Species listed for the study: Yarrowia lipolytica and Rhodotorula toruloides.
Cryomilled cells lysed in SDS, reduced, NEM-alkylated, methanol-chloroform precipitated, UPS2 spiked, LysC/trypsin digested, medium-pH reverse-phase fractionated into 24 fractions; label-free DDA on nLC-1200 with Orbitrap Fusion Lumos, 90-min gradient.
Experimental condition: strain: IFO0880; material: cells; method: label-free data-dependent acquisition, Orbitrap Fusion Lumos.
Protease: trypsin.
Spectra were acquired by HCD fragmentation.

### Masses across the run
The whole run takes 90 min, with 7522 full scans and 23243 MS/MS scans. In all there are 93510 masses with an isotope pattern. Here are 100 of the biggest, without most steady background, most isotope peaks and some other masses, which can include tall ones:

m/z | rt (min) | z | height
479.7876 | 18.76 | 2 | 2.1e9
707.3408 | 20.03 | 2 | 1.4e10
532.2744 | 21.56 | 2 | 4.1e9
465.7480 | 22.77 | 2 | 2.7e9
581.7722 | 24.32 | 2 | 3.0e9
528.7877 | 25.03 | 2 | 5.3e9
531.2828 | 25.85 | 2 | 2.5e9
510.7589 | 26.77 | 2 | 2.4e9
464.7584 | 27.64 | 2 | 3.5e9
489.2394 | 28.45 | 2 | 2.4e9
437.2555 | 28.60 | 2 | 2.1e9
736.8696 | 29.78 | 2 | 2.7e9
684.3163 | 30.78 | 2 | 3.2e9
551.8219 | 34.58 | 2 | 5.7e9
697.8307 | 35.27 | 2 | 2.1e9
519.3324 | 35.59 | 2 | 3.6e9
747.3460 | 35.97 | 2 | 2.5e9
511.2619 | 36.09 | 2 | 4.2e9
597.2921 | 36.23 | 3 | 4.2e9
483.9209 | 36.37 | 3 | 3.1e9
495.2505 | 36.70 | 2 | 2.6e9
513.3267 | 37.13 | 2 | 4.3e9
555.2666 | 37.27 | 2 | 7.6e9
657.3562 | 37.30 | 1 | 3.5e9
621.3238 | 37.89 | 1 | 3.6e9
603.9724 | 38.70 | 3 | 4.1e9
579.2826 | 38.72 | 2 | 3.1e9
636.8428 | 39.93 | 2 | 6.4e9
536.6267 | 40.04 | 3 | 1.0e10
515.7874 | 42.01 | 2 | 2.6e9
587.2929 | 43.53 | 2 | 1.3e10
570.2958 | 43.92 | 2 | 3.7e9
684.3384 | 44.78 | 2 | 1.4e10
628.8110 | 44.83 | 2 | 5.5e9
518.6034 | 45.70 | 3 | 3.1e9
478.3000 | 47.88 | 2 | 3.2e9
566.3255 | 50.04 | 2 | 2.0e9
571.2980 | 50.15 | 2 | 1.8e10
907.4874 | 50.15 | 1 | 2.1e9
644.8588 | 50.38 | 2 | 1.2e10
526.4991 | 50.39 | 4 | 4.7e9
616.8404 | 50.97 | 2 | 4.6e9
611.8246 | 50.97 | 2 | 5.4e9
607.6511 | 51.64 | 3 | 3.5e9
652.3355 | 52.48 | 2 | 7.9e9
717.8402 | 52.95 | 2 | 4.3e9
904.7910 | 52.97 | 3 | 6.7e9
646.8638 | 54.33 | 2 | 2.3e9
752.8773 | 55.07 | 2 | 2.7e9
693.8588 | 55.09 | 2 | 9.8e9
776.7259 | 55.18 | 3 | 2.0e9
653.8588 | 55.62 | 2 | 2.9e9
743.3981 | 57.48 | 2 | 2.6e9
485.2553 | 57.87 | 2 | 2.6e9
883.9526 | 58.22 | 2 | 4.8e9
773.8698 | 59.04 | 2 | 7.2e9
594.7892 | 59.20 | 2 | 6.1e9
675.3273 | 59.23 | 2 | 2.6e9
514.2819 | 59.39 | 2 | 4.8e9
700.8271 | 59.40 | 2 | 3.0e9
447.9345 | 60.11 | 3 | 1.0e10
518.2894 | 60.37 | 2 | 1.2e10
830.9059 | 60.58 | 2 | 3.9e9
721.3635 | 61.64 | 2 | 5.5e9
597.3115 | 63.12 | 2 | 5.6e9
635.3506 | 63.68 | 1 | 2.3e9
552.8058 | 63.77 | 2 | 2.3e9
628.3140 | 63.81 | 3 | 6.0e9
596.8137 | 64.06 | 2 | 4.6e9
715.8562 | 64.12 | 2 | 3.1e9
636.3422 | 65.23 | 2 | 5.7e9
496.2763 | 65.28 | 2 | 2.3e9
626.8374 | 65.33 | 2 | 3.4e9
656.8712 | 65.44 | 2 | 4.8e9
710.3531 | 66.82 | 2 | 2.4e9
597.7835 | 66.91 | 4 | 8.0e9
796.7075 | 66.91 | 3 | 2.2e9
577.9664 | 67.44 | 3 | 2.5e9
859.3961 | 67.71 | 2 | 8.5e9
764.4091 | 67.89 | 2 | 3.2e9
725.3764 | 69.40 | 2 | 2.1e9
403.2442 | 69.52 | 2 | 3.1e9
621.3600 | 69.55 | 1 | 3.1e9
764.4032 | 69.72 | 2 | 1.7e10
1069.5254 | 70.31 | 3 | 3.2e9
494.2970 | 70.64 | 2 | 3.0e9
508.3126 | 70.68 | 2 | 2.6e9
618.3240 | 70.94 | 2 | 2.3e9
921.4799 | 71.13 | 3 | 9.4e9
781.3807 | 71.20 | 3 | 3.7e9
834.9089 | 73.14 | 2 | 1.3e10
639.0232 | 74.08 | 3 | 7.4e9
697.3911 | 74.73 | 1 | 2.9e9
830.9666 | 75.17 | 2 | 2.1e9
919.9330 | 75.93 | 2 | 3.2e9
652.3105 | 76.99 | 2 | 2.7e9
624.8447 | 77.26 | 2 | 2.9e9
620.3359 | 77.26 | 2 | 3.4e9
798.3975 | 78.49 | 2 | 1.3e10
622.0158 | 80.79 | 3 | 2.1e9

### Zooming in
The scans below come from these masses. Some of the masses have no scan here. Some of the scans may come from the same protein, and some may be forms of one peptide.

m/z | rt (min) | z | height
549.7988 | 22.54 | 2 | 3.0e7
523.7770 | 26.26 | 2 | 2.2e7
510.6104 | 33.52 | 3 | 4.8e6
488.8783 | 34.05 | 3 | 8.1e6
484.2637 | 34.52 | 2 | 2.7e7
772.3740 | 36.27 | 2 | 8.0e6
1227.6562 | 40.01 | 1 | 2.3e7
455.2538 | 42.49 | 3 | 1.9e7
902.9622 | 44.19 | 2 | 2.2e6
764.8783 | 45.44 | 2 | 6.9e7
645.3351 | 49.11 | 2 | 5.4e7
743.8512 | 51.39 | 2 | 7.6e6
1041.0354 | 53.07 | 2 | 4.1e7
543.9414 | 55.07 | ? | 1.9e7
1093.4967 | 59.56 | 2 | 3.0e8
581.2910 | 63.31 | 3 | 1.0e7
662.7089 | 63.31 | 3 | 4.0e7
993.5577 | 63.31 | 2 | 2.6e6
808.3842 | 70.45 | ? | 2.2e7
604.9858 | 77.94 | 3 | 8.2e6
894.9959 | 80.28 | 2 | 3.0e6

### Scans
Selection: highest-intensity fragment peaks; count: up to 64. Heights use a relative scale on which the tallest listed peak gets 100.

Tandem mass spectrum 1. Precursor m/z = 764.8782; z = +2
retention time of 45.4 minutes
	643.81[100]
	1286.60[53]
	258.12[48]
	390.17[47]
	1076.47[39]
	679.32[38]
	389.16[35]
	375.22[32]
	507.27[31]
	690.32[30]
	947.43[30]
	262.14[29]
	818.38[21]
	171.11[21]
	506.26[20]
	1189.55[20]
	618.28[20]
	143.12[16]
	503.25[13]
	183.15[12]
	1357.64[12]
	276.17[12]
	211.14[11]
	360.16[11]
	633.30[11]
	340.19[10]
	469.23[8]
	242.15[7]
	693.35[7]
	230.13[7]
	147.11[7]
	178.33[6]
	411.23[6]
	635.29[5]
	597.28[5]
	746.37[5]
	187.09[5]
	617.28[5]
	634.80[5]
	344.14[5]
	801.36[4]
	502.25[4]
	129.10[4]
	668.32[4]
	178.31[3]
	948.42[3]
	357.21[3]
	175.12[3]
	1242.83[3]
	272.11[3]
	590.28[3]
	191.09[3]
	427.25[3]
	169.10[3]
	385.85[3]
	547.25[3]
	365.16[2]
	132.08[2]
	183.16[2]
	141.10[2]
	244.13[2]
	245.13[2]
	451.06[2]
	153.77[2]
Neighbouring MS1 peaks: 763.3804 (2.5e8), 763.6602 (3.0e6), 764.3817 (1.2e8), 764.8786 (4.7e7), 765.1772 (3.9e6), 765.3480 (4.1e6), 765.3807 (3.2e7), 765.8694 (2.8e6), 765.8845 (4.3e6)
ID: AVAPLEEQGPMETR at M+1
Reliability: almost certain, 99%
Next best: none close
Source protein: FGENESH: predicted gene_10.163 protein (FGENESH: predicted gene_10.163, A0A0K3CLZ5)
Interpreted peaks: 175.12 = y1, 276.17 = y2, 633.30 = y5, 690.32 = y6, 818.38 = y7, 947.43 = y8, 1076.47 = y9, 1189.55 = y10, 1286.60 = y11, 643.81 = y11^2, 1357.64 = y12, 679.32 = y12^2, 171.11 = b2, 242.15 = b3, 801.36 = y7-NH3, 634.80 = y11-H2O^2, 635.29 = y11-NH3^2, 143.12 = a2, 141.10 = internal-AP-CO, 169.10 = internal-AP, 183.15 = internal-PL-CO, 211.14 = internal-PL, 340.19 = internal-PLE, 411.23 = internal-APLE, 469.23 = internal-PLEE, 597.28 = internal-PLEEQ

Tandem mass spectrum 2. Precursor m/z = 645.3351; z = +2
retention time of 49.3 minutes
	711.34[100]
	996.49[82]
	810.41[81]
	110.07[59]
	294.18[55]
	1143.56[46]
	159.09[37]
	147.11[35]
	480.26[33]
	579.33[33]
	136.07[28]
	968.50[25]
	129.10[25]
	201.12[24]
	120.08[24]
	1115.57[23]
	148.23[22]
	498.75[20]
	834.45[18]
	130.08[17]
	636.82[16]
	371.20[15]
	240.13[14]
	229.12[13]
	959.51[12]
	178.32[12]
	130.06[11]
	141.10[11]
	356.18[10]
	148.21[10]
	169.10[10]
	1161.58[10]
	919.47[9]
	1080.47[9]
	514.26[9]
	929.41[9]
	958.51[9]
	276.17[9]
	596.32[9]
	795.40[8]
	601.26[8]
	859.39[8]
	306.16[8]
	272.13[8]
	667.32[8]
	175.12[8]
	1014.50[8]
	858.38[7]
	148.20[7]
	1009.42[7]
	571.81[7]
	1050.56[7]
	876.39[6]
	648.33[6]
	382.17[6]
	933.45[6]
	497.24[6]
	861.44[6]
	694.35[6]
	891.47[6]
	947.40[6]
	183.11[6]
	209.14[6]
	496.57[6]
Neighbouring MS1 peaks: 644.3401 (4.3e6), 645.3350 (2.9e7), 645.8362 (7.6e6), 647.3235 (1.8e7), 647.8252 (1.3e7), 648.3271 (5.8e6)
ID: RDVPQDVWFK
Reliability: almost certain, 99%
Next best: none close
Source protein: Transcription initiation factor tfiid 55 kDa subunit (AAT19DRAFT_15330, A0A2T0A6X5)
Interpreted peaks: 147.11 = y1, 294.18 = y2, 480.26 = y3, 579.33 = y4, 694.35 = y5, 919.47 = y7, 272.13 = b2, 371.20 = b3, 596.32 = b5, 711.34 = b6, 356.18 = b6^2, 810.41 = b7, 996.49 = b8, 498.75 = b8^2, 1143.56 = b9, 129.10 = y1-H2O, 130.08 = y1-NH3, 276.17 = y2-H2O, 968.50 = a8, 1115.57 = a9, 636.82 = prec-NH3^2, 120.08 = Imm-F, 159.09 = Imm-W

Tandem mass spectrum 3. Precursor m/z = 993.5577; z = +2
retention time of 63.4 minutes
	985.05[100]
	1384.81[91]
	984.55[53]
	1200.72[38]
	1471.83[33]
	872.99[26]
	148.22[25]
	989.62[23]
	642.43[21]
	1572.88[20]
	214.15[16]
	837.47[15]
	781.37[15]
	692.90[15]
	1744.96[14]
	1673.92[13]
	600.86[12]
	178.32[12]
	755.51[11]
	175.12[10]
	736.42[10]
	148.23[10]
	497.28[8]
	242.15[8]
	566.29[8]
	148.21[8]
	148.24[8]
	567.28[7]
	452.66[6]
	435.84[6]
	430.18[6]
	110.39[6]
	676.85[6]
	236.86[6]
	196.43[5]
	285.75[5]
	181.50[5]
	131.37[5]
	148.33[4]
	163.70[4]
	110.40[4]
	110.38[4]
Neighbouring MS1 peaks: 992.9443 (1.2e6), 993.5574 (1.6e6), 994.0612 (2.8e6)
ID: QIATTSPSPNPHIGLLLAR
Reliability: almost certain, 99%
Next best: none close
Source protein: BY PROTMAP: gi|472585965|gb|EMS23507.1| U3 small nucleolar RNA-associated protein 5 [Rhodosporidium toruloides NP11] gi|647395637|emb|CDR37218.1| RHTO0S02e12156g1_1 [Rhodosporidium toruloides] (FGENESH: predicted gene_5.162, A0A0K3CHR6)
Interpreted peaks: 175.12 = y1, 642.43 = y6, 755.51 = y7, 989.62 = y9, 1200.72 = y11, 600.86 = y11^2, 1384.81 = y13, 692.90 = y13^2, 1471.83 = y14, 736.42 = y14^2, 1572.88 = y15, 1673.92 = y16, 837.47 = y16^2, 1744.96 = y17, 872.99 = y17^2, 242.15 = b2, 497.28 = b5-H2O, 214.15 = a2, 984.55 = prec-H2O^2, 985.05 = prec-NH3^2

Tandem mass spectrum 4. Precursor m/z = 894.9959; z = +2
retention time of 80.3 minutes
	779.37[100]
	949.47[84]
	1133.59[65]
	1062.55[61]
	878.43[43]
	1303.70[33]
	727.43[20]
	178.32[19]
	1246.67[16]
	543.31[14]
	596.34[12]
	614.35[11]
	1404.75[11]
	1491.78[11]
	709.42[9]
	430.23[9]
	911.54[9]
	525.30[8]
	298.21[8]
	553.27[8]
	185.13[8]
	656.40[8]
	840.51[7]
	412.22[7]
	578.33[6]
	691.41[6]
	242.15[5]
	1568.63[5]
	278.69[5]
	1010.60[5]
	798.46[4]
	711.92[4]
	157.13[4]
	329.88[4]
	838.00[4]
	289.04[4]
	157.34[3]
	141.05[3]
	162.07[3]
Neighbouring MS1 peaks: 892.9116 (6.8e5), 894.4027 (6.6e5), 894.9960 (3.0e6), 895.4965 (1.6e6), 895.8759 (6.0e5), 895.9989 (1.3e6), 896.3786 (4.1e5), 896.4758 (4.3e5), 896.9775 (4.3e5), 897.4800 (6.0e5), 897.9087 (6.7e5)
ID: ALISTGLAIAVPEGTYGR
Reliability: more likely than not, 75%
Next best: ALISTGIAIAVPEGTYGR - less likely, 20%
Source protein: Deoxyuridine 5'-triphosphate nucleotidohydrolase (FGENESH: predicted gene_1.30, A0A0K3C3K0)
Interpreted peaks for the leading candidate: 553.27 = y5, 779.37 = y7, 878.43 = y8, 949.47 = y9, 1062.55 = y10, 1133.59 = y11, 1246.67 = y12, 1303.70 = y13, 1404.75 = y14, 1491.78 = y15, 185.13 = b2, 298.21 = b3, 543.31 = b6, 727.43 = b8, 840.51 = b9, 525.30 = b6-H2O, 709.42 = b8-H2O, 157.13 = a2, 242.15 = internal-GLA

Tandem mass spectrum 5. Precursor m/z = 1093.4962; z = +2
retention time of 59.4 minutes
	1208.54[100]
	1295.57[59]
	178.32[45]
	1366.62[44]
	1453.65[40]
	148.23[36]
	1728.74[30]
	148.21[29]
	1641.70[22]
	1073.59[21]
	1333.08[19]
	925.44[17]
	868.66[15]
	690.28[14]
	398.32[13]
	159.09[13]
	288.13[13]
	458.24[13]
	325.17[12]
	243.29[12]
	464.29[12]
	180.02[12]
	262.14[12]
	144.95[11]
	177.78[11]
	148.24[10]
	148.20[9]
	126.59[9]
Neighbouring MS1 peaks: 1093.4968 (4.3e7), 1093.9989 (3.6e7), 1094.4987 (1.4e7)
ID: WTGLSSTSASPADFGSDASVDK
Reliability: highly likely, 90%
Next best: none close
Source protein: BY PROTMAP: gi|472585965|gb|EMS23507.1| U3 small nucleolar RNA-associated protein 5 [Rhodosporidium toruloides NP11] gi|647395637|emb|CDR37218.1| RHTO0S02e12156g1_1 [Rhodosporidium toruloides] (FGENESH: predicted gene_5.162, A0A0K3CHR6)
Interpreted peaks: 262.14 = y2, 925.44 = y9, 1208.54 = y12, 1295.57 = y13, 1366.62 = y14, 1453.65 = y15, 1641.70 = y17, 1728.74 = y18, 288.13 = b2, 458.24 = b4, 159.09 = Imm-W

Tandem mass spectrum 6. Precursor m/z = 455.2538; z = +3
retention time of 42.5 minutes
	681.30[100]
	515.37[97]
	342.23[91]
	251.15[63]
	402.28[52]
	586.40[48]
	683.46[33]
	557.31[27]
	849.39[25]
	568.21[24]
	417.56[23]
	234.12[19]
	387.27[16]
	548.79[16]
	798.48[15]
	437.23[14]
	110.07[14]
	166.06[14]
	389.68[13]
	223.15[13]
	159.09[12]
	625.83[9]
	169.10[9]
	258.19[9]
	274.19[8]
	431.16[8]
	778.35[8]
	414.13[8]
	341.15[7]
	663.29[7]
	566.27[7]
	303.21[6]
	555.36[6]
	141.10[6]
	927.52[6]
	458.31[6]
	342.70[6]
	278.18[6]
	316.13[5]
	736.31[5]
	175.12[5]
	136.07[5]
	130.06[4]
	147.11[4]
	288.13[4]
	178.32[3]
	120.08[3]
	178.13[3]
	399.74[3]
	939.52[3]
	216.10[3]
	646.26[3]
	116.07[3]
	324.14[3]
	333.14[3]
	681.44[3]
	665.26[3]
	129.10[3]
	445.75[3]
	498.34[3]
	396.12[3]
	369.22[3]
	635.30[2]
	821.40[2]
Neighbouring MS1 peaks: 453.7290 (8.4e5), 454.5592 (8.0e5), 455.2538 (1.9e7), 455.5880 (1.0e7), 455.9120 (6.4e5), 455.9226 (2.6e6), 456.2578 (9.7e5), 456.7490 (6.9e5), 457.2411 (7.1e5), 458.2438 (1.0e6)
ID: LHWEDPAIVRK
Reliability: almost certain, 99%
Next best: none close
Source protein: Regulatorof nonsense transcripts 2 (Rt10032_c20g6335, A0A511KPM1)
Interpreted peaks: 147.11 = y1, 303.21 = y2, 402.28 = y3, 515.37 = y4, 258.19 = y4^2, 586.40 = y5, 683.46 = y6, 342.23 = y6^2, 798.48 = y7, 399.74 = y7^2, 927.52 = y8, 557.31 = y9^2, 625.83 = y10^2, 417.56 = y10^3, 251.15 = b2, 437.23 = b3, 566.27 = b4, 681.30 = b5, 341.15 = b5^2, 778.35 = b6, 389.68 = b6^2, 849.39 = b7, 129.10 = y1-H2O, 498.34 = y4-NH3, 548.79 = y9-NH3^2, 663.29 = b5-H2O, 223.15 = a2, 821.40 = a7, 141.10 = internal-PA-CO, 169.10 = internal-PA, 288.13 = internal-WE-CO, 316.13 = internal-WE, 324.14 = internal-HW, 431.16 = internal-WED, 568.21 = internal-HWED, 110.07 = Imm-H, 159.09 = Imm-W

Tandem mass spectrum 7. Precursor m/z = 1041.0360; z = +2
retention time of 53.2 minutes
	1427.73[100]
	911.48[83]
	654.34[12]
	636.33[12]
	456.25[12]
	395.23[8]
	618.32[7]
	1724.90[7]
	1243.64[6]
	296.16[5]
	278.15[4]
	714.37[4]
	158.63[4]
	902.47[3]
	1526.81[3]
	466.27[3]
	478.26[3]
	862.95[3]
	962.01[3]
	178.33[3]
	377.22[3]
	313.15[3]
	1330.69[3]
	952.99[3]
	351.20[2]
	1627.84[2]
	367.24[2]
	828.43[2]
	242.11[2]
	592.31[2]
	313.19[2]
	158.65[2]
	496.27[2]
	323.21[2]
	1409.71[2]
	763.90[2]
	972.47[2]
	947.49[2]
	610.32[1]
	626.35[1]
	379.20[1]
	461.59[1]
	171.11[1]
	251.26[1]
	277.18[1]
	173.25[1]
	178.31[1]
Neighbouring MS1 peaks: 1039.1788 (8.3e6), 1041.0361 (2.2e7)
ID: ASTPPTVPSPAQQYTVPSPR
Reliability: almost certain, 99%
Next best: none close
Source protein: Ras guanine nucleotide exchange factor domain-containing protein (AAT19DRAFT_16535, A0A2T0A3M4)
Interpreted peaks: 456.25 = y4, 947.49 = y8, 1243.64 = y11, 1330.69 = y12, 1427.73 = y13, 714.37 = y13^2, 1526.81 = y14, 763.90 = y14^2, 1627.84 = y15, 1724.90 = y16, 862.95 = y16^2, 911.48 = y17^2, 962.01 = y18^2, 654.34 = b7, 1409.71 = y13-H2O, 902.47 = y17-H2O^2, 952.99 = y18-H2O^2, 242.11 = b3-H2O, 636.33 = b7-H2O, 626.35 = a7, 278.15 = internal-TPP-H2O, 296.16 = internal-TPP, 395.23 = internal-PPTV

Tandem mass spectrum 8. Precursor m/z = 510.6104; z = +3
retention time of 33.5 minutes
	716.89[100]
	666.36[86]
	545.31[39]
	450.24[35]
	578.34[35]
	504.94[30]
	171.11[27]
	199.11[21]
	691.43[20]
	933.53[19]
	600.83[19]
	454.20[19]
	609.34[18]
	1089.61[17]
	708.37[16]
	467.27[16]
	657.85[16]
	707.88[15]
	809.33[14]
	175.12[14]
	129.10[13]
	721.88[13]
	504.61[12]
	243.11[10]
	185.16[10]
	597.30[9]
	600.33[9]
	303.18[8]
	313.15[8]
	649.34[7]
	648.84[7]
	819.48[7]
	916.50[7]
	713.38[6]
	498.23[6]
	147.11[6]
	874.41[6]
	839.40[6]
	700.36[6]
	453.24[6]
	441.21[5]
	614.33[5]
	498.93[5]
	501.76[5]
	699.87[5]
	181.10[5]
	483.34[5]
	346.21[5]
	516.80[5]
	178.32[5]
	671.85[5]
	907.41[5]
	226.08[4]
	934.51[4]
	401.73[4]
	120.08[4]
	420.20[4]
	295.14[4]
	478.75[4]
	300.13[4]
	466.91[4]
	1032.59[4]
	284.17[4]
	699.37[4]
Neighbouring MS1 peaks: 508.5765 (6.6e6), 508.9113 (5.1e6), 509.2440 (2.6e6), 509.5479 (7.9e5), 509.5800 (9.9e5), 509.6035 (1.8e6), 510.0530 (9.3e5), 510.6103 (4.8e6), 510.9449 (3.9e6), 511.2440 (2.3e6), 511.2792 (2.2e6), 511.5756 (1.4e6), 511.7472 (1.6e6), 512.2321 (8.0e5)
ID: PTNQGVNQLKFQR
Reliability: almost certain, 99%
Next best: none close
Source protein: Ribosomal protein L15 (Rt10032_c01g0088, A0A511K6U7)
Interpreted peaks: 175.12 = y1, 303.18 = y2, 450.24 = y3, 578.34 = y4, 691.43 = y5, 346.21 = y5^2, 819.48 = y6, 933.53 = y7, 467.27 = y7^2, 1032.59 = y8, 516.80 = y8^2, 1089.61 = y9, 545.31 = y9^2, 609.34 = y10^2, 666.36 = y11^2, 716.89 = y12^2, 199.11 = b2, 313.15 = b3, 441.21 = b4, 498.23 = b5, 597.30 = b6, 839.40 = b8, 614.33 = b11^2, 401.73 = y6-NH3^2, 916.50 = y7-NH3, 600.83 = y10-NH3^2, 657.85 = y11-NH3^2, 707.88 = y12-H2O^2, 708.37 = y12-NH3^2, 181.10 = b2-H2O, 295.14 = b3-H2O, 171.11 = a2, 504.61 = prec-H2O^3, 504.94 = prec-NH3^3, 243.11 = internal-NQ, 300.13 = internal-NQG, 120.08 = Imm-F

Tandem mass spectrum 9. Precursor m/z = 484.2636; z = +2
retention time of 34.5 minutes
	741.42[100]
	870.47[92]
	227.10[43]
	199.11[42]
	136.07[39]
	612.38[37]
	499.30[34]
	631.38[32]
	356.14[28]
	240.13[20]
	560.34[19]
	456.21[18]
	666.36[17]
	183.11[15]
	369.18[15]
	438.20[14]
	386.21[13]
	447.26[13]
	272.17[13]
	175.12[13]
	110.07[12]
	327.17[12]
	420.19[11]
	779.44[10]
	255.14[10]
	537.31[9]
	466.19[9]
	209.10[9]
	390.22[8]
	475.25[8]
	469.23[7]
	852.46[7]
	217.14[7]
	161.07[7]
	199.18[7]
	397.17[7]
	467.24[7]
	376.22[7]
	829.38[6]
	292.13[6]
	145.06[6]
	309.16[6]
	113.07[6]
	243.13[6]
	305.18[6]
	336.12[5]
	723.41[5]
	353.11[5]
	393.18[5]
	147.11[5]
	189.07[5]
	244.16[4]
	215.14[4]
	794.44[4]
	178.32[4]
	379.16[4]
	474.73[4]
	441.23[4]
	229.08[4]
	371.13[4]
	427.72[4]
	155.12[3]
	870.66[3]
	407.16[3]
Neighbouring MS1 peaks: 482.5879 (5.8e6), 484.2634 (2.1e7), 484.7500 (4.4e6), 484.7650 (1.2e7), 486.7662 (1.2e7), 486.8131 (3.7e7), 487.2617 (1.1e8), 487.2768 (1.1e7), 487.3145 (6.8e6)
ID: unknown

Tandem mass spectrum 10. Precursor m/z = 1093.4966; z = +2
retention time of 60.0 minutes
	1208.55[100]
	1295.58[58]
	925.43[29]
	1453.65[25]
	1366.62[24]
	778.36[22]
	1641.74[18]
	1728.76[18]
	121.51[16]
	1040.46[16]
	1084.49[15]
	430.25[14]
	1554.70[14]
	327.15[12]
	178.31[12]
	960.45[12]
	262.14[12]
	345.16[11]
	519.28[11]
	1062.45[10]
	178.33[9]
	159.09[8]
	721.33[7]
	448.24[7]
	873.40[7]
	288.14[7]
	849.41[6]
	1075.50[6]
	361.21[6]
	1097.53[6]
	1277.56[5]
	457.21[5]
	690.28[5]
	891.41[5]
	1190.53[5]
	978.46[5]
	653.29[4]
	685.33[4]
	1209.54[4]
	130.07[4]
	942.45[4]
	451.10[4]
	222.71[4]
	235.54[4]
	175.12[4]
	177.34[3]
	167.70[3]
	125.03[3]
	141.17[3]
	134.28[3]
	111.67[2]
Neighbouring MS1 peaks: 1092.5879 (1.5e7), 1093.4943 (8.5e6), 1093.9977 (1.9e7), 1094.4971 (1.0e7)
The same precursor as scan 5. Shared peaks include scan 5's b2, y2, y9, y12, y13, y14, y15 and y18.
ID: WTGLSSTSASPADFGSDASVDK
Reliability: almost certain, 99%
Next best: none close
Source protein: BY PROTMAP: gi|472585965|gb|EMS23507.1| U3 small nucleolar RNA-associated protein 5 [Rhodosporidium toruloides NP11] gi|647395637|emb|CDR37218.1| RHTO0S02e12156g1_1 [Rhodosporidium toruloides] (FGENESH: predicted gene_5.162, A0A0K3CHR6)
Interpreted peaks: 262.14 = y2, 361.21 = y3, 448.24 = y4, 519.28 = y5, 721.33 = y7, 778.36 = y8, 925.43 = y9, 1040.46 = y10, 1208.55 = y12, 1295.58 = y13, 1366.62 = y14, 1453.65 = y15, 1554.70 = y16, 1641.74 = y17, 1728.76 = y18, 288.14 = b2, 345.16 = b3, 891.41 = b9, 978.46 = b10, 1075.50 = b11, 1190.53 = y12-H2O, 1277.56 = y13-H2O, 327.15 = b3-H2O, 873.40 = b9-H2O, 960.45 = b10-H2O, 1084.49 = prec-H2O^2, 159.09 = Imm-W

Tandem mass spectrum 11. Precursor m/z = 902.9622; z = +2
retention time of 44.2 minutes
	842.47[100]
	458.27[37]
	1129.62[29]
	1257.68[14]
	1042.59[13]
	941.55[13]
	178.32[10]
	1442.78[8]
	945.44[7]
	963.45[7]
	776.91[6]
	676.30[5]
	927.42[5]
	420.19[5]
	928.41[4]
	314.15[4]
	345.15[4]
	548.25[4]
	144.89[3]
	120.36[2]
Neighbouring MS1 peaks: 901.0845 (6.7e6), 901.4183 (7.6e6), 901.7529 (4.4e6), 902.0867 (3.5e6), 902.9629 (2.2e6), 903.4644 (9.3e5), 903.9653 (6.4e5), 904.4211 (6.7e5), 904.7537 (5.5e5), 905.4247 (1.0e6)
ID: FSQGQQSTVPSTVPSVR
Reliability: almost certain, 99%
Next best: none close
Source protein: BY PROTMAP: gi|472581657|gb|EMS19380.1| cell division control protein Cdc25 [Rhodosporidium toruloides NP11] gi|647398380|emb|CDR42239.1| RHTO0S06e11364g1_1 [Rhodosporidium toruloides] (FGENESH: predicted gene_3.636, A0A0K3C9C3)
Interpreted peaks: 458.27 = y4, 842.47 = y8, 941.55 = y9, 1042.59 = y10, 1129.62 = y11, 1257.68 = y12, 420.19 = b4, 548.25 = b5, 676.30 = b6, 963.45 = b9, 776.91 = y15-H2O^2, 945.44 = b9-H2O, 314.15 = internal-QGQ

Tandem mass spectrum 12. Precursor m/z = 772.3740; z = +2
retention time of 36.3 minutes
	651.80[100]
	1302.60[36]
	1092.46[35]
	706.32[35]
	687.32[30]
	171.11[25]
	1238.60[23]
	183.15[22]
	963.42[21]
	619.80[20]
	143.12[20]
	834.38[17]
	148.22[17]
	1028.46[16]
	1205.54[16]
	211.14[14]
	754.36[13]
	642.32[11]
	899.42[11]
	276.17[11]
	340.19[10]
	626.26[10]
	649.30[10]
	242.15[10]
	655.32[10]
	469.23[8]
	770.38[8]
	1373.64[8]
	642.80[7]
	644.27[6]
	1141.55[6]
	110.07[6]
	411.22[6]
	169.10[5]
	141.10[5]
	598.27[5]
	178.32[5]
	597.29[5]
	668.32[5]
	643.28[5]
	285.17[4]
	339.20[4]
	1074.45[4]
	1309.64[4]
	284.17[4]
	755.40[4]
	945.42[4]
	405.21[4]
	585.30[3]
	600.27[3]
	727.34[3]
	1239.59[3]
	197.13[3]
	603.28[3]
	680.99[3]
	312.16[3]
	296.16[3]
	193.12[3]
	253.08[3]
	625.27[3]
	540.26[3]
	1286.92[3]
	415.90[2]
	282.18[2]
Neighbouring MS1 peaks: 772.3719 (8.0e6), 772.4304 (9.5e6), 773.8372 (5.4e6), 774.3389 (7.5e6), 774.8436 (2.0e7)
ID: AVAPLEEQGPM[Oxidation]ETR
Reliability: almost certain, 99%
Next best: none close
Source protein: FGENESH: predicted gene_10.163 protein (FGENESH: predicted gene_10.163, A0A0K3CLZ5)
Interpreted peaks: 276.17 = y2, 405.21 = y3, 649.30 = y5, 706.32 = y6, 834.38 = y7, 963.42 = y8, 1092.46 = y9, 1205.54 = y10, 603.28 = y10^2, 1302.60 = y11, 651.80 = y11^2, 1373.64 = y12, 687.32 = y12^2, 171.11 = b2, 242.15 = b3, 339.20 = b4, 585.30 = y5-CH4SO, 642.32 = y6-CH4SO, 770.38 = y7-CH4SO, 899.42 = y8-CH4SO, 945.42 = y8-H2O, 1028.46 = y9-CH4SO, 1074.45 = y9-H2O, 1141.55 = y10-CH4SO, 1238.60 = y11-CH4SO, 619.80 = y11-CH4SO^2, 642.80 = y11-H2O^2, 643.28 = y11-NH3^2, 1309.64 = y12-CH4SO, 655.32 = y12-CH4SO^2, 143.12 = a2, 141.10 = internal-AP-CO, 169.10 = internal-AP, 183.15 = internal-PL-CO, 211.14 = internal-PL, 282.18 = internal-APL, 340.19 = internal-PLE, 411.22 = internal-APLE, 469.23 = internal-PLEE, 597.29 = internal-PLEEQ

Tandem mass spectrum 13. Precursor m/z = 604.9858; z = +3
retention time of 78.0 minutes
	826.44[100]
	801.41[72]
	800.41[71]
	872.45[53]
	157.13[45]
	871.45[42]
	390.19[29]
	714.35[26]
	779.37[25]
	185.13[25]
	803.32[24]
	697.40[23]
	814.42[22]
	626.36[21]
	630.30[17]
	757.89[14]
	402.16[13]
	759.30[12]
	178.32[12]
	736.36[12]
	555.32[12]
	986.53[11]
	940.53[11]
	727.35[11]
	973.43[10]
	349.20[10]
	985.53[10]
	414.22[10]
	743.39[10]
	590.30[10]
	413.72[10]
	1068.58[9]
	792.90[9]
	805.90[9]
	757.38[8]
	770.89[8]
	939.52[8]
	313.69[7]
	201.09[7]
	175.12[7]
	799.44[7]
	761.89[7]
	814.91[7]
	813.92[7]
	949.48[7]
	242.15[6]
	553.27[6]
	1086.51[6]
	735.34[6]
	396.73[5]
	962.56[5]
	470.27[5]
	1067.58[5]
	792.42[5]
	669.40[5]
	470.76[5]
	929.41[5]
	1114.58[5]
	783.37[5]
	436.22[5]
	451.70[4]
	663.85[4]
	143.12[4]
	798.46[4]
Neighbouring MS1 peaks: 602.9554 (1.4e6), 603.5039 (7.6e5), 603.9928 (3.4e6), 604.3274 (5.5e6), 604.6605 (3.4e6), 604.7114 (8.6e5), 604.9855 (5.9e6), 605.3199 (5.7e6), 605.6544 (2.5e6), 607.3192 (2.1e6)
ID: ALISTGLAIAVPEGTYGR and an aluminium ion in place of three protons (+23.958 Da), position not fixed by the fragments
Reliability: less likely, 25%
Next best: ALISTGIAIAVPEGTYGR and an aluminium ion in place of three protons (+23.958 Da), position not fixed by the fragments - less likely, 15%
Source protein: Deoxyuridine 5'-triphosphate nucleotidohydrolase (FGENESH: predicted gene_1.30, A0A0K3C3K0), if the peptide is right
Interpreted peaks for the leading candidate: 175.12 = y1, 553.27 = y5, 803.32 = y7, 402.16 = y7^2, 451.70 = y8^2, 973.43 = y9, 1086.51 = y10, 814.91 = y16^2, 871.45 = y17^2, 185.13 = b2, 805.90 = y16-H2O^2, 157.13 = a2, 242.15 = internal-GLA

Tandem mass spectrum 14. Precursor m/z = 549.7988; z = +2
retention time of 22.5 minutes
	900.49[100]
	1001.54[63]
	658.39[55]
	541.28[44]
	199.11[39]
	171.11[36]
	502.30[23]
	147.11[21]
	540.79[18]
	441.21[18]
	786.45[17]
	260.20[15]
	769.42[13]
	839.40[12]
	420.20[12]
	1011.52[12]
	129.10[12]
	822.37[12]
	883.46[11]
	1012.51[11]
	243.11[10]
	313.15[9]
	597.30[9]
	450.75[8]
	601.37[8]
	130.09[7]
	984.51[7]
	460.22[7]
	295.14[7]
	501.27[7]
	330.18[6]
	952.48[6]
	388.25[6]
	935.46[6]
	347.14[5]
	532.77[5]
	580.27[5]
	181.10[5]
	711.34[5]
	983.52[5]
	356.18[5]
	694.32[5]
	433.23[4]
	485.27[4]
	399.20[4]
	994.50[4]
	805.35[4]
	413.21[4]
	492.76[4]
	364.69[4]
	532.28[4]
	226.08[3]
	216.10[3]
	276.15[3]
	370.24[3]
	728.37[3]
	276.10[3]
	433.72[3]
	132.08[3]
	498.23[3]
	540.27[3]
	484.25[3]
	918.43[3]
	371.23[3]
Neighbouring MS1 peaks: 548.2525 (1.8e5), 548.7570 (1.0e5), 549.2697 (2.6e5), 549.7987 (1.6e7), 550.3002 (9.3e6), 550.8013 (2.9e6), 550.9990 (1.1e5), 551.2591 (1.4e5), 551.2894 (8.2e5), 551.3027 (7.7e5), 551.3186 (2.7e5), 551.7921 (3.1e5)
Against scan 8, this peptide measures about 431.23 Da lighter. Recurring here: scan 8's b2, b3, b4, b5, b6 and b8. Moved by the same mass: scan 8's y4 to 147.11 (y1 here), y5 to 260.20 (y2 here), y6 to 388.25 (y3 here), y7 to 502.30 (y4 here), y8 to 601.37 (y5 here).
ID: PTNQGVNQLK
Reliability: almost certain, 99%
Next best: none close
Source protein: Ribosomal protein L15 (Rt10032_c01g0088, A0A511K6U7)
Interpreted peaks: 147.11 = y1, 260.20 = y2, 388.25 = y3, 502.30 = y4, 601.37 = y5, 658.39 = y6, 786.45 = y7, 900.49 = y8, 450.75 = y8^2, 1001.54 = y9, 501.27 = y9^2, 199.11 = b2, 313.15 = b3, 441.21 = b4, 498.23 = b5, 597.30 = b6, 711.34 = b7, 839.40 = b8, 952.48 = b9, 129.10 = y1-H2O, 130.09 = y1-NH3, 370.24 = y3-H2O, 371.23 = y3-NH3, 485.27 = y4-NH3, 769.42 = y7-NH3, 883.46 = y8-NH3, 983.52 = y9-H2O, 984.51 = y9-NH3, 492.76 = y9-NH3^2, 181.10 = b2-H2O, 295.14 = b3-H2O, 580.27 = b6-NH3, 694.32 = b7-NH3, 822.37 = b8-NH3, 935.46 = b9-NH3, 171.11 = a2, 413.21 = a4, 540.79 = prec-H2O^2, 541.28 = prec-NH3^2, 216.10 = internal-TN, 243.11 = internal-NQ, 399.20 = internal-NQGV

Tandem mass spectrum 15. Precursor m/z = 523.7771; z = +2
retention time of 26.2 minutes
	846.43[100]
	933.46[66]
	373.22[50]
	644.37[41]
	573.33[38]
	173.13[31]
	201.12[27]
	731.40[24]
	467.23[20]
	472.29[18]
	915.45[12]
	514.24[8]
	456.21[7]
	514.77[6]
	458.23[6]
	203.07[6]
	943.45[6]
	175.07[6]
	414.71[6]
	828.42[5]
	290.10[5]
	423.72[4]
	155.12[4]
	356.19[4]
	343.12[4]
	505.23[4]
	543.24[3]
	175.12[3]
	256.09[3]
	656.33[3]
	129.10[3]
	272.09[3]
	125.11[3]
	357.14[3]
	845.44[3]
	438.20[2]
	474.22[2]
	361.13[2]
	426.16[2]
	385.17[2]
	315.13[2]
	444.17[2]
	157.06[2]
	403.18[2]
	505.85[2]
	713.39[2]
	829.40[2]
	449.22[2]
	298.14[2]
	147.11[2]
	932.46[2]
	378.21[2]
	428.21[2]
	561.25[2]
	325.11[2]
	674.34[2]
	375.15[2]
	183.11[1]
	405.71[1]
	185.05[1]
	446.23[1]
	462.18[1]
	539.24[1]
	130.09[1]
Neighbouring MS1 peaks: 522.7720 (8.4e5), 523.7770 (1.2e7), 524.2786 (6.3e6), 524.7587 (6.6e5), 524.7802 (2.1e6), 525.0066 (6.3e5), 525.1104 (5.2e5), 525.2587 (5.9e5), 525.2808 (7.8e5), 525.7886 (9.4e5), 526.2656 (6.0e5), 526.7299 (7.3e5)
ID: LSDSATVPTR
Reliability: almost certain, 99%
Next best: none close
Source protein: Deoxyuridine 5'-triphosphate nucleotidohydrolase (FGENESH: predicted gene_1.30, A0A0K3C3K0)
Interpreted peaks: 175.12 = y1, 373.22 = y3, 472.29 = y4, 573.33 = y5, 644.37 = y6, 731.40 = y7, 846.43 = y8, 423.72 = y8^2, 933.46 = y9, 467.23 = y9^2, 201.12 = b2, 403.18 = b4, 474.22 = b5, 674.34 = b7, 356.19 = y3-NH3, 713.39 = y7-H2O, 828.42 = y8-H2O, 829.40 = y8-NH3, 414.71 = y8-H2O^2, 915.45 = y9-H2O, 458.23 = y9-H2O^2, 183.11 = b2-H2O, 298.14 = b3-H2O, 385.17 = b4-H2O, 456.21 = b5-H2O, 656.33 = b7-H2O, 173.13 = a2, 446.23 = a5, 514.77 = prec-H2O^2, 175.07 = internal-SD-CO, 185.05 = internal-SD-H2O, 203.07 = internal-SD, 272.09 = internal-SDS-H2O, 290.10 = internal-SDS, 361.13 = internal-SDSA, 375.15 = internal-DSAT

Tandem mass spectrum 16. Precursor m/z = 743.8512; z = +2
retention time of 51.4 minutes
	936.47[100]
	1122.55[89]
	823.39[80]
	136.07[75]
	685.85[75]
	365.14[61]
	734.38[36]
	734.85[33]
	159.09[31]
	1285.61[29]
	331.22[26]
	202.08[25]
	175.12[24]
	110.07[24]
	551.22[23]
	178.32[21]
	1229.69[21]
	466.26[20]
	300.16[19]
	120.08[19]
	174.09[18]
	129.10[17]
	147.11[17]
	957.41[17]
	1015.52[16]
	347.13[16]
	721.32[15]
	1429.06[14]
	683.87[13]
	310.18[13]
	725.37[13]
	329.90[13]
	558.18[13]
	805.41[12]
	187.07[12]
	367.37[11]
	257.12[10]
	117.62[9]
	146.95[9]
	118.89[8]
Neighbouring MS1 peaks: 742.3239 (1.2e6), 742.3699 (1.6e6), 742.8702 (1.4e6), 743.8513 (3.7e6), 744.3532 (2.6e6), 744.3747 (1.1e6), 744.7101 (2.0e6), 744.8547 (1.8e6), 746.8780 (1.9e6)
ID: NSYWINQDGVYK
Reliability: almost certain, 99%
Next best: none close
Source protein: Ribosomal protein L15 (Rt10032_c01g0088, A0A511K6U7)
Interpreted peaks: 147.11 = y1, 310.18 = y2, 466.26 = y4, 823.39 = y7, 936.47 = y8, 1122.55 = y9, 1285.61 = y10, 202.08 = b2, 365.14 = b3, 551.22 = b4, 129.10 = y1-H2O, 347.13 = b3-H2O, 174.09 = a2, 734.85 = prec-H2O^2, 136.07 = Imm-Y, 159.09 = Imm-W

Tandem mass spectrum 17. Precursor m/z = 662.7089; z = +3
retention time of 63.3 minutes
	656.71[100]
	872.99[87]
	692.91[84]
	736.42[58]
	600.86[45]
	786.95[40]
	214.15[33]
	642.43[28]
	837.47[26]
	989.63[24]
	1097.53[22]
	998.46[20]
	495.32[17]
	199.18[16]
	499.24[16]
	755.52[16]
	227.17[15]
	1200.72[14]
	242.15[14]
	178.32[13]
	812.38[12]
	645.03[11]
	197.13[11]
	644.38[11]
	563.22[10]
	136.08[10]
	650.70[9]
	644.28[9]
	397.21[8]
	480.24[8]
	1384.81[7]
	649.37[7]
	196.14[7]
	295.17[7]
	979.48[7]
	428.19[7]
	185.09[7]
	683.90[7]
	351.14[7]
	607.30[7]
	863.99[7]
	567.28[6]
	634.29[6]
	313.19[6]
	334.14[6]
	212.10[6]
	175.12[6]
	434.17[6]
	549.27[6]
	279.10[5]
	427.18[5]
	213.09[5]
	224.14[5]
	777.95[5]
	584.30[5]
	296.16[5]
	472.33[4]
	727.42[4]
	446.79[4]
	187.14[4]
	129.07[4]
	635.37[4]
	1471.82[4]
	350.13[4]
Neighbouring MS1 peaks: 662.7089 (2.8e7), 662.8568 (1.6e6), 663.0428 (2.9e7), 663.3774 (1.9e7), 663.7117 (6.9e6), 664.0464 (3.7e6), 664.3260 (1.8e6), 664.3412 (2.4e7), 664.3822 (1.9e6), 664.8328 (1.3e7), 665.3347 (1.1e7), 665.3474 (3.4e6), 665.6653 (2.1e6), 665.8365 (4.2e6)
The same neutral mass as scan 3, at another charge and at about the same time. Shared peaks include scan 3's y9, y11, y11^2, y13, y13^2, y14^2, y16^2 and y17^2.
ID: QIATTSPSPNPHIGLLLAR
Reliability: almost certain, 99%
Next best: none close
Source protein: BY PROTMAP: gi|472585965|gb|EMS23507.1| U3 small nucleolar RNA-associated protein 5 [Rhodosporidium toruloides NP11] gi|647395637|emb|CDR37218.1| RHTO0S02e12156g1_1 [Rhodosporidium toruloides] (FGENESH: predicted gene_5.162, A0A0K3CHR6)
Interpreted peaks: 175.12 = y1, 472.33 = y4, 642.43 = y6, 755.52 = y7, 446.79 = y8^2, 989.63 = y9, 495.32 = y9^2, 1200.72 = y11, 600.86 = y11^2, 644.38 = y12^2, 1384.81 = y13, 692.91 = y13^2, 736.42 = y14^2, 786.95 = y15^2, 837.47 = y16^2, 872.99 = y17^2, 242.15 = b2, 313.19 = b3, 635.37 = y12-H2O^2, 683.90 = y13-H2O^2, 727.42 = y14-H2O^2, 777.95 = y15-H2O^2, 863.99 = y17-H2O^2, 224.14 = b2-H2O, 295.17 = b3-H2O, 296.16 = b3-NH3, 397.21 = b4-NH3, 584.30 = b6-H2O, 979.48 = b10-H2O, 607.30 = b12-H2O^2, 214.15 = a2, 656.71 = prec-H2O^3, 185.09 = internal-SP, 199.18 = internal-LL-CO, 212.10 = internal-PN, 227.17 = internal-LL

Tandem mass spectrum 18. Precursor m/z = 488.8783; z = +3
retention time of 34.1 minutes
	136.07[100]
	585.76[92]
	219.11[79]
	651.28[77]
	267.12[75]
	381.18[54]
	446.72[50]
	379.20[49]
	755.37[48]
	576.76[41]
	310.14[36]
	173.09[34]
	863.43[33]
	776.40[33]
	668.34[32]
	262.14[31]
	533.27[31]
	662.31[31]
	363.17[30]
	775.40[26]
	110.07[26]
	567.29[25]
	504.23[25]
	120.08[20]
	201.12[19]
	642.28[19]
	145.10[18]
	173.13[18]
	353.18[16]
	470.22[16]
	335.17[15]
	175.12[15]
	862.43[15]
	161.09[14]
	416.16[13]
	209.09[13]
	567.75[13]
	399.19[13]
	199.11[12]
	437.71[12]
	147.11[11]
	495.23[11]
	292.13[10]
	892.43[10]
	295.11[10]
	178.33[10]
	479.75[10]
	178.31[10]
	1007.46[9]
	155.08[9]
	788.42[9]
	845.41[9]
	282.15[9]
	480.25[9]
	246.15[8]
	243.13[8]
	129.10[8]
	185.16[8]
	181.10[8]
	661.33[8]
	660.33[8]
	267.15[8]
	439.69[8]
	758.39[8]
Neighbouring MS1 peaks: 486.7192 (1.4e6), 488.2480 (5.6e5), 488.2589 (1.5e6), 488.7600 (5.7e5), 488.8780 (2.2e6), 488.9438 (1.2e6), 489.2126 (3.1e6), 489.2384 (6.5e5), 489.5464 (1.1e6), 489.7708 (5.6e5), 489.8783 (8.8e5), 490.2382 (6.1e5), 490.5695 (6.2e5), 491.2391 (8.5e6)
ID: no peptide assigned

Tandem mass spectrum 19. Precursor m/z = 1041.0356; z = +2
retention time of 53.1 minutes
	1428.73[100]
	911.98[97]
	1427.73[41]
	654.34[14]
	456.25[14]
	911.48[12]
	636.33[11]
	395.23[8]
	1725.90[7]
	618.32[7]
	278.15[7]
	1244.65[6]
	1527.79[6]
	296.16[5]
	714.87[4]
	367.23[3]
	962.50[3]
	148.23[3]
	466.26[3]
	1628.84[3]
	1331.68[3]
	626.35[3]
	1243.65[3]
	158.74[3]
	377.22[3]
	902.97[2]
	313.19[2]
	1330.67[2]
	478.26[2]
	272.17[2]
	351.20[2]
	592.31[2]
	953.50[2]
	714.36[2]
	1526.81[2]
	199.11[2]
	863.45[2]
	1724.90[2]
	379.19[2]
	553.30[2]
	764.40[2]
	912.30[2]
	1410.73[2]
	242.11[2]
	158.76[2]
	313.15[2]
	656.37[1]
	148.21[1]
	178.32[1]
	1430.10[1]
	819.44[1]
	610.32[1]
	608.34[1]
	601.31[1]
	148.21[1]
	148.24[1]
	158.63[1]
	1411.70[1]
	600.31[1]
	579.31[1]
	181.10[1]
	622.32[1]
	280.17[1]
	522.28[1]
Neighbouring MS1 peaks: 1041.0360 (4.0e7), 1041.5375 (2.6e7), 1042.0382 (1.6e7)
Same precursor as scan 7 and at about the same time. Shared peaks include that scan's y4, y11, y12, y13, y13^2, y14, y16 and y17^2.
ID: ASTPPTVPSPAQQYTVPSPR
Reliability: almost certain, 99%
Next best: none close
Source protein: Ras guanine nucleotide exchange factor domain-containing protein (AAT19DRAFT_16535, A0A2T0A3M4)
Interpreted peaks: 272.17 = y2, 456.25 = y4, 656.37 = y6, 819.44 = y7, 1243.65 = y11, 622.32 = y11^2, 1330.67 = y12, 1427.73 = y13, 714.36 = y13^2, 1526.81 = y14, 1724.90 = y16, 911.48 = y17^2, 654.34 = b7, 902.97 = y17-NH3^2, 953.50 = y18-NH3^2, 242.11 = b3-H2O, 636.33 = b7-H2O, 1244.65 = b13-H2O, 626.35 = a7, 278.15 = internal-TPP-H2O, 296.16 = internal-TPP, 395.23 = internal-PPTV, 579.31 = internal-PPTVPS, 1331.68 = y12 M+1

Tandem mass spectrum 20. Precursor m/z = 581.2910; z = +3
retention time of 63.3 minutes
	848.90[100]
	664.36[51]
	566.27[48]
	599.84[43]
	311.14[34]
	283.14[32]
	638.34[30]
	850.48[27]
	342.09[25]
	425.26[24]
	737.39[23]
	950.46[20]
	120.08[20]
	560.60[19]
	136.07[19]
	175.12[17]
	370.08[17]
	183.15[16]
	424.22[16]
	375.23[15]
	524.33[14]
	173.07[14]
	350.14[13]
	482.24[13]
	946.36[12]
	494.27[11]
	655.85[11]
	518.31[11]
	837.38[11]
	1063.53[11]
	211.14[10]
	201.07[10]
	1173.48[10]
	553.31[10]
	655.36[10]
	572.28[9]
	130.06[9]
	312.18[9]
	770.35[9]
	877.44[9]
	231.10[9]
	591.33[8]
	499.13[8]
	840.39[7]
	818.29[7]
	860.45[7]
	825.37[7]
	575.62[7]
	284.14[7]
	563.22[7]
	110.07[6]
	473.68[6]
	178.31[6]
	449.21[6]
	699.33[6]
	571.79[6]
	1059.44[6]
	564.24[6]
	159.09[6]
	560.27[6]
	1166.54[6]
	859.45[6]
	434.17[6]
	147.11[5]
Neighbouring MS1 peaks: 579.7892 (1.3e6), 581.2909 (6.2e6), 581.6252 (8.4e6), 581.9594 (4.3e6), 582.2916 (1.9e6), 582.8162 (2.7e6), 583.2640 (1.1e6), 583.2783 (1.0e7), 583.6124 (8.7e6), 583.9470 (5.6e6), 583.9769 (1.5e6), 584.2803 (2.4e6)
ID: C[Nethylmaleimide]WEYRQLNVIHR
Reliability: almost certain, 99%
Next best: none close
Source protein: Ribosomal protein L15 (Rt10032_c01g0088, A0A511K6U7)
Interpreted peaks: 175.12 = y1, 312.18 = y2, 425.26 = y3, 524.33 = y4, 518.31 = y8^2, 599.84 = y9^2, 664.36 = y10^2, 591.33 = y9-NH3^2, 655.36 = y10-H2O^2, 655.85 = y10-NH3^2, 201.07 = a1, 575.62 = prec-NH3^3, 449.21 = internal-EYR, 110.07 = Imm-H, 136.07 = Imm-Y, 159.09 = Imm-W

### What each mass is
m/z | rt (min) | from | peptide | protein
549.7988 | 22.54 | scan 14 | PTNQGVNQLK | Ribosomal protein L15 (A0A511K6U7)
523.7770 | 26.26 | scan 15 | LSDSATVPTR | Deoxyuridine 5'-triphosphate nucleotidohydrolase (A0A0K3C3K0)
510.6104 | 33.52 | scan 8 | PTNQGVNQLKFQR | Ribosomal protein L15 (A0A511K6U7)
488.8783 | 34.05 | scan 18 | unassigned | -
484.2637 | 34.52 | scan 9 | unassigned | -
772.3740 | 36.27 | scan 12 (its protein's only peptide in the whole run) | AVAPLEEQGPM[Oxidation]ETR | FGENESH: predicted gene_10.163 protein (A0A0K3CLZ5) (rests on one peptide)
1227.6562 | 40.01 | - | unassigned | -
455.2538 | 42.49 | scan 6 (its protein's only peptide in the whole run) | LHWEDPAIVRK | Regulatorof nonsense transcripts 2 (A0A511KPM1) (rests on one peptide)
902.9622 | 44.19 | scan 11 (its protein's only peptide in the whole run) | FSQGQQSTVPSTVPSVR | BY PROTMAP: gi|472581657|gb|EMS19380.1| cell division control protein Cdc25 [Rhodosporidium toruloides NP11] gi|647398380|emb|CDR42239.1| RHTO0S06e11364g1_1 [Rhodosporidium toruloides] (A0A0K3C9C3) (rests on one peptide)
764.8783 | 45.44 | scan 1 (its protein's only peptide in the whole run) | AVAPLEEQGPMETR at M+1 | FGENESH: predicted gene_10.163 protein (A0A0K3CLZ5) (rests on one peptide)
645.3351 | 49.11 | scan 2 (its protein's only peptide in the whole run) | RDVPQDVWFK | Transcription initiation factor tfiid 55 kDa subunit (A0A2T0A6X5) (rests on one peptide)
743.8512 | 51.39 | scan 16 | NSYWINQDGVYK | Ribosomal protein L15 (A0A511K6U7)
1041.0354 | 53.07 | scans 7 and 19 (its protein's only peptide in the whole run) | ASTPPTVPSPAQQYTVPSPR | Ras guanine nucleotide exchange factor domain-containing protein (A0A2T0A3M4) (rests on one peptide)
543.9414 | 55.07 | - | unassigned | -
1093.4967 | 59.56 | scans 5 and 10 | WTGLSSTSASPADFGSDASVDK | BY PROTMAP: gi|472585965|gb|EMS23507.1| U3 small nucleolar RNA-associated protein 5 [Rhodosporidium toruloides NP11] gi|647395637|emb|CDR37218.1| RHTO0S02e12156g1_1 [Rhodosporidium toruloides] (A0A0K3CHR6)
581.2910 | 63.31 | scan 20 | C[Nethylmaleimide]WEYRQLNVIHR | Ribosomal protein L15 (A0A511K6U7)
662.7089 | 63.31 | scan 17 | QIATTSPSPNPHIGLLLAR | BY PROTMAP: gi|472585965|gb|EMS23507.1| U3 small nucleolar RNA-associated protein 5 [Rhodosporidium toruloides NP11] gi|647395637|emb|CDR37218.1| RHTO0S02e12156g1_1 [Rhodosporidium toruloides] (A0A0K3CHR6)
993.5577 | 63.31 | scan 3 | QIATTSPSPNPHIGLLLAR | BY PROTMAP: gi|472585965|gb|EMS23507.1| U3 small nucleolar RNA-associated protein 5 [Rhodosporidium toruloides NP11] gi|647395637|emb|CDR37218.1| RHTO0S02e12156g1_1 [Rhodosporidium toruloides] (A0A0K3CHR6)
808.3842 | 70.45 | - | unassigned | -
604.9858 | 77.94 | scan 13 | ALISTGLAIAVPEGTYGR + an aluminium ion in place of three protons (+23.958 Da) (site open) (only a guess) | Deoxyuridine 5'-triphosphate nucleotidohydrolase (A0A0K3C3K0), if the peptide is right
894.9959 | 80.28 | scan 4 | ALISTGLAIAVPEGTYGR (I or L uncertain) | Deoxyuridine 5'-triphosphate nucleotidohydrolase (A0A0K3C3K0)

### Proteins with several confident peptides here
- Scans 3, 5, 10 and 17: 2 peptides of BY PROTMAP: gi|472585965|gb|EMS23507.1| U3 small nucleolar RNA-associated protein 5 [Rhodosporidium toruloides NP11] gi|647395637|emb|CDR37218.1| RHTO0S02e12156g1_1 [Rhodosporidium toruloides] (FGENESH: predicted gene_5.162, A0A0K3CHR6). These scans cover residues 280-301 and 318-336 of its 871 residues.
- Scans 4 and 15: 2 peptides of Deoxyuridine 5'-triphosphate nucleotidohydrolase (FGENESH: predicted gene_1.30, A0A0K3C3K0). These scans cover residues 99-108 and 132-149 of its 259 residues. Scan 13 may belong here too.
- Scans 8, 14, 16 and 20: 4 peptides of Ribosomal protein L15 (Rt10032_c01g0088, A0A511K6U7). These scans cover residues 27-38, 84-96 and 117-128 of its 201 residues.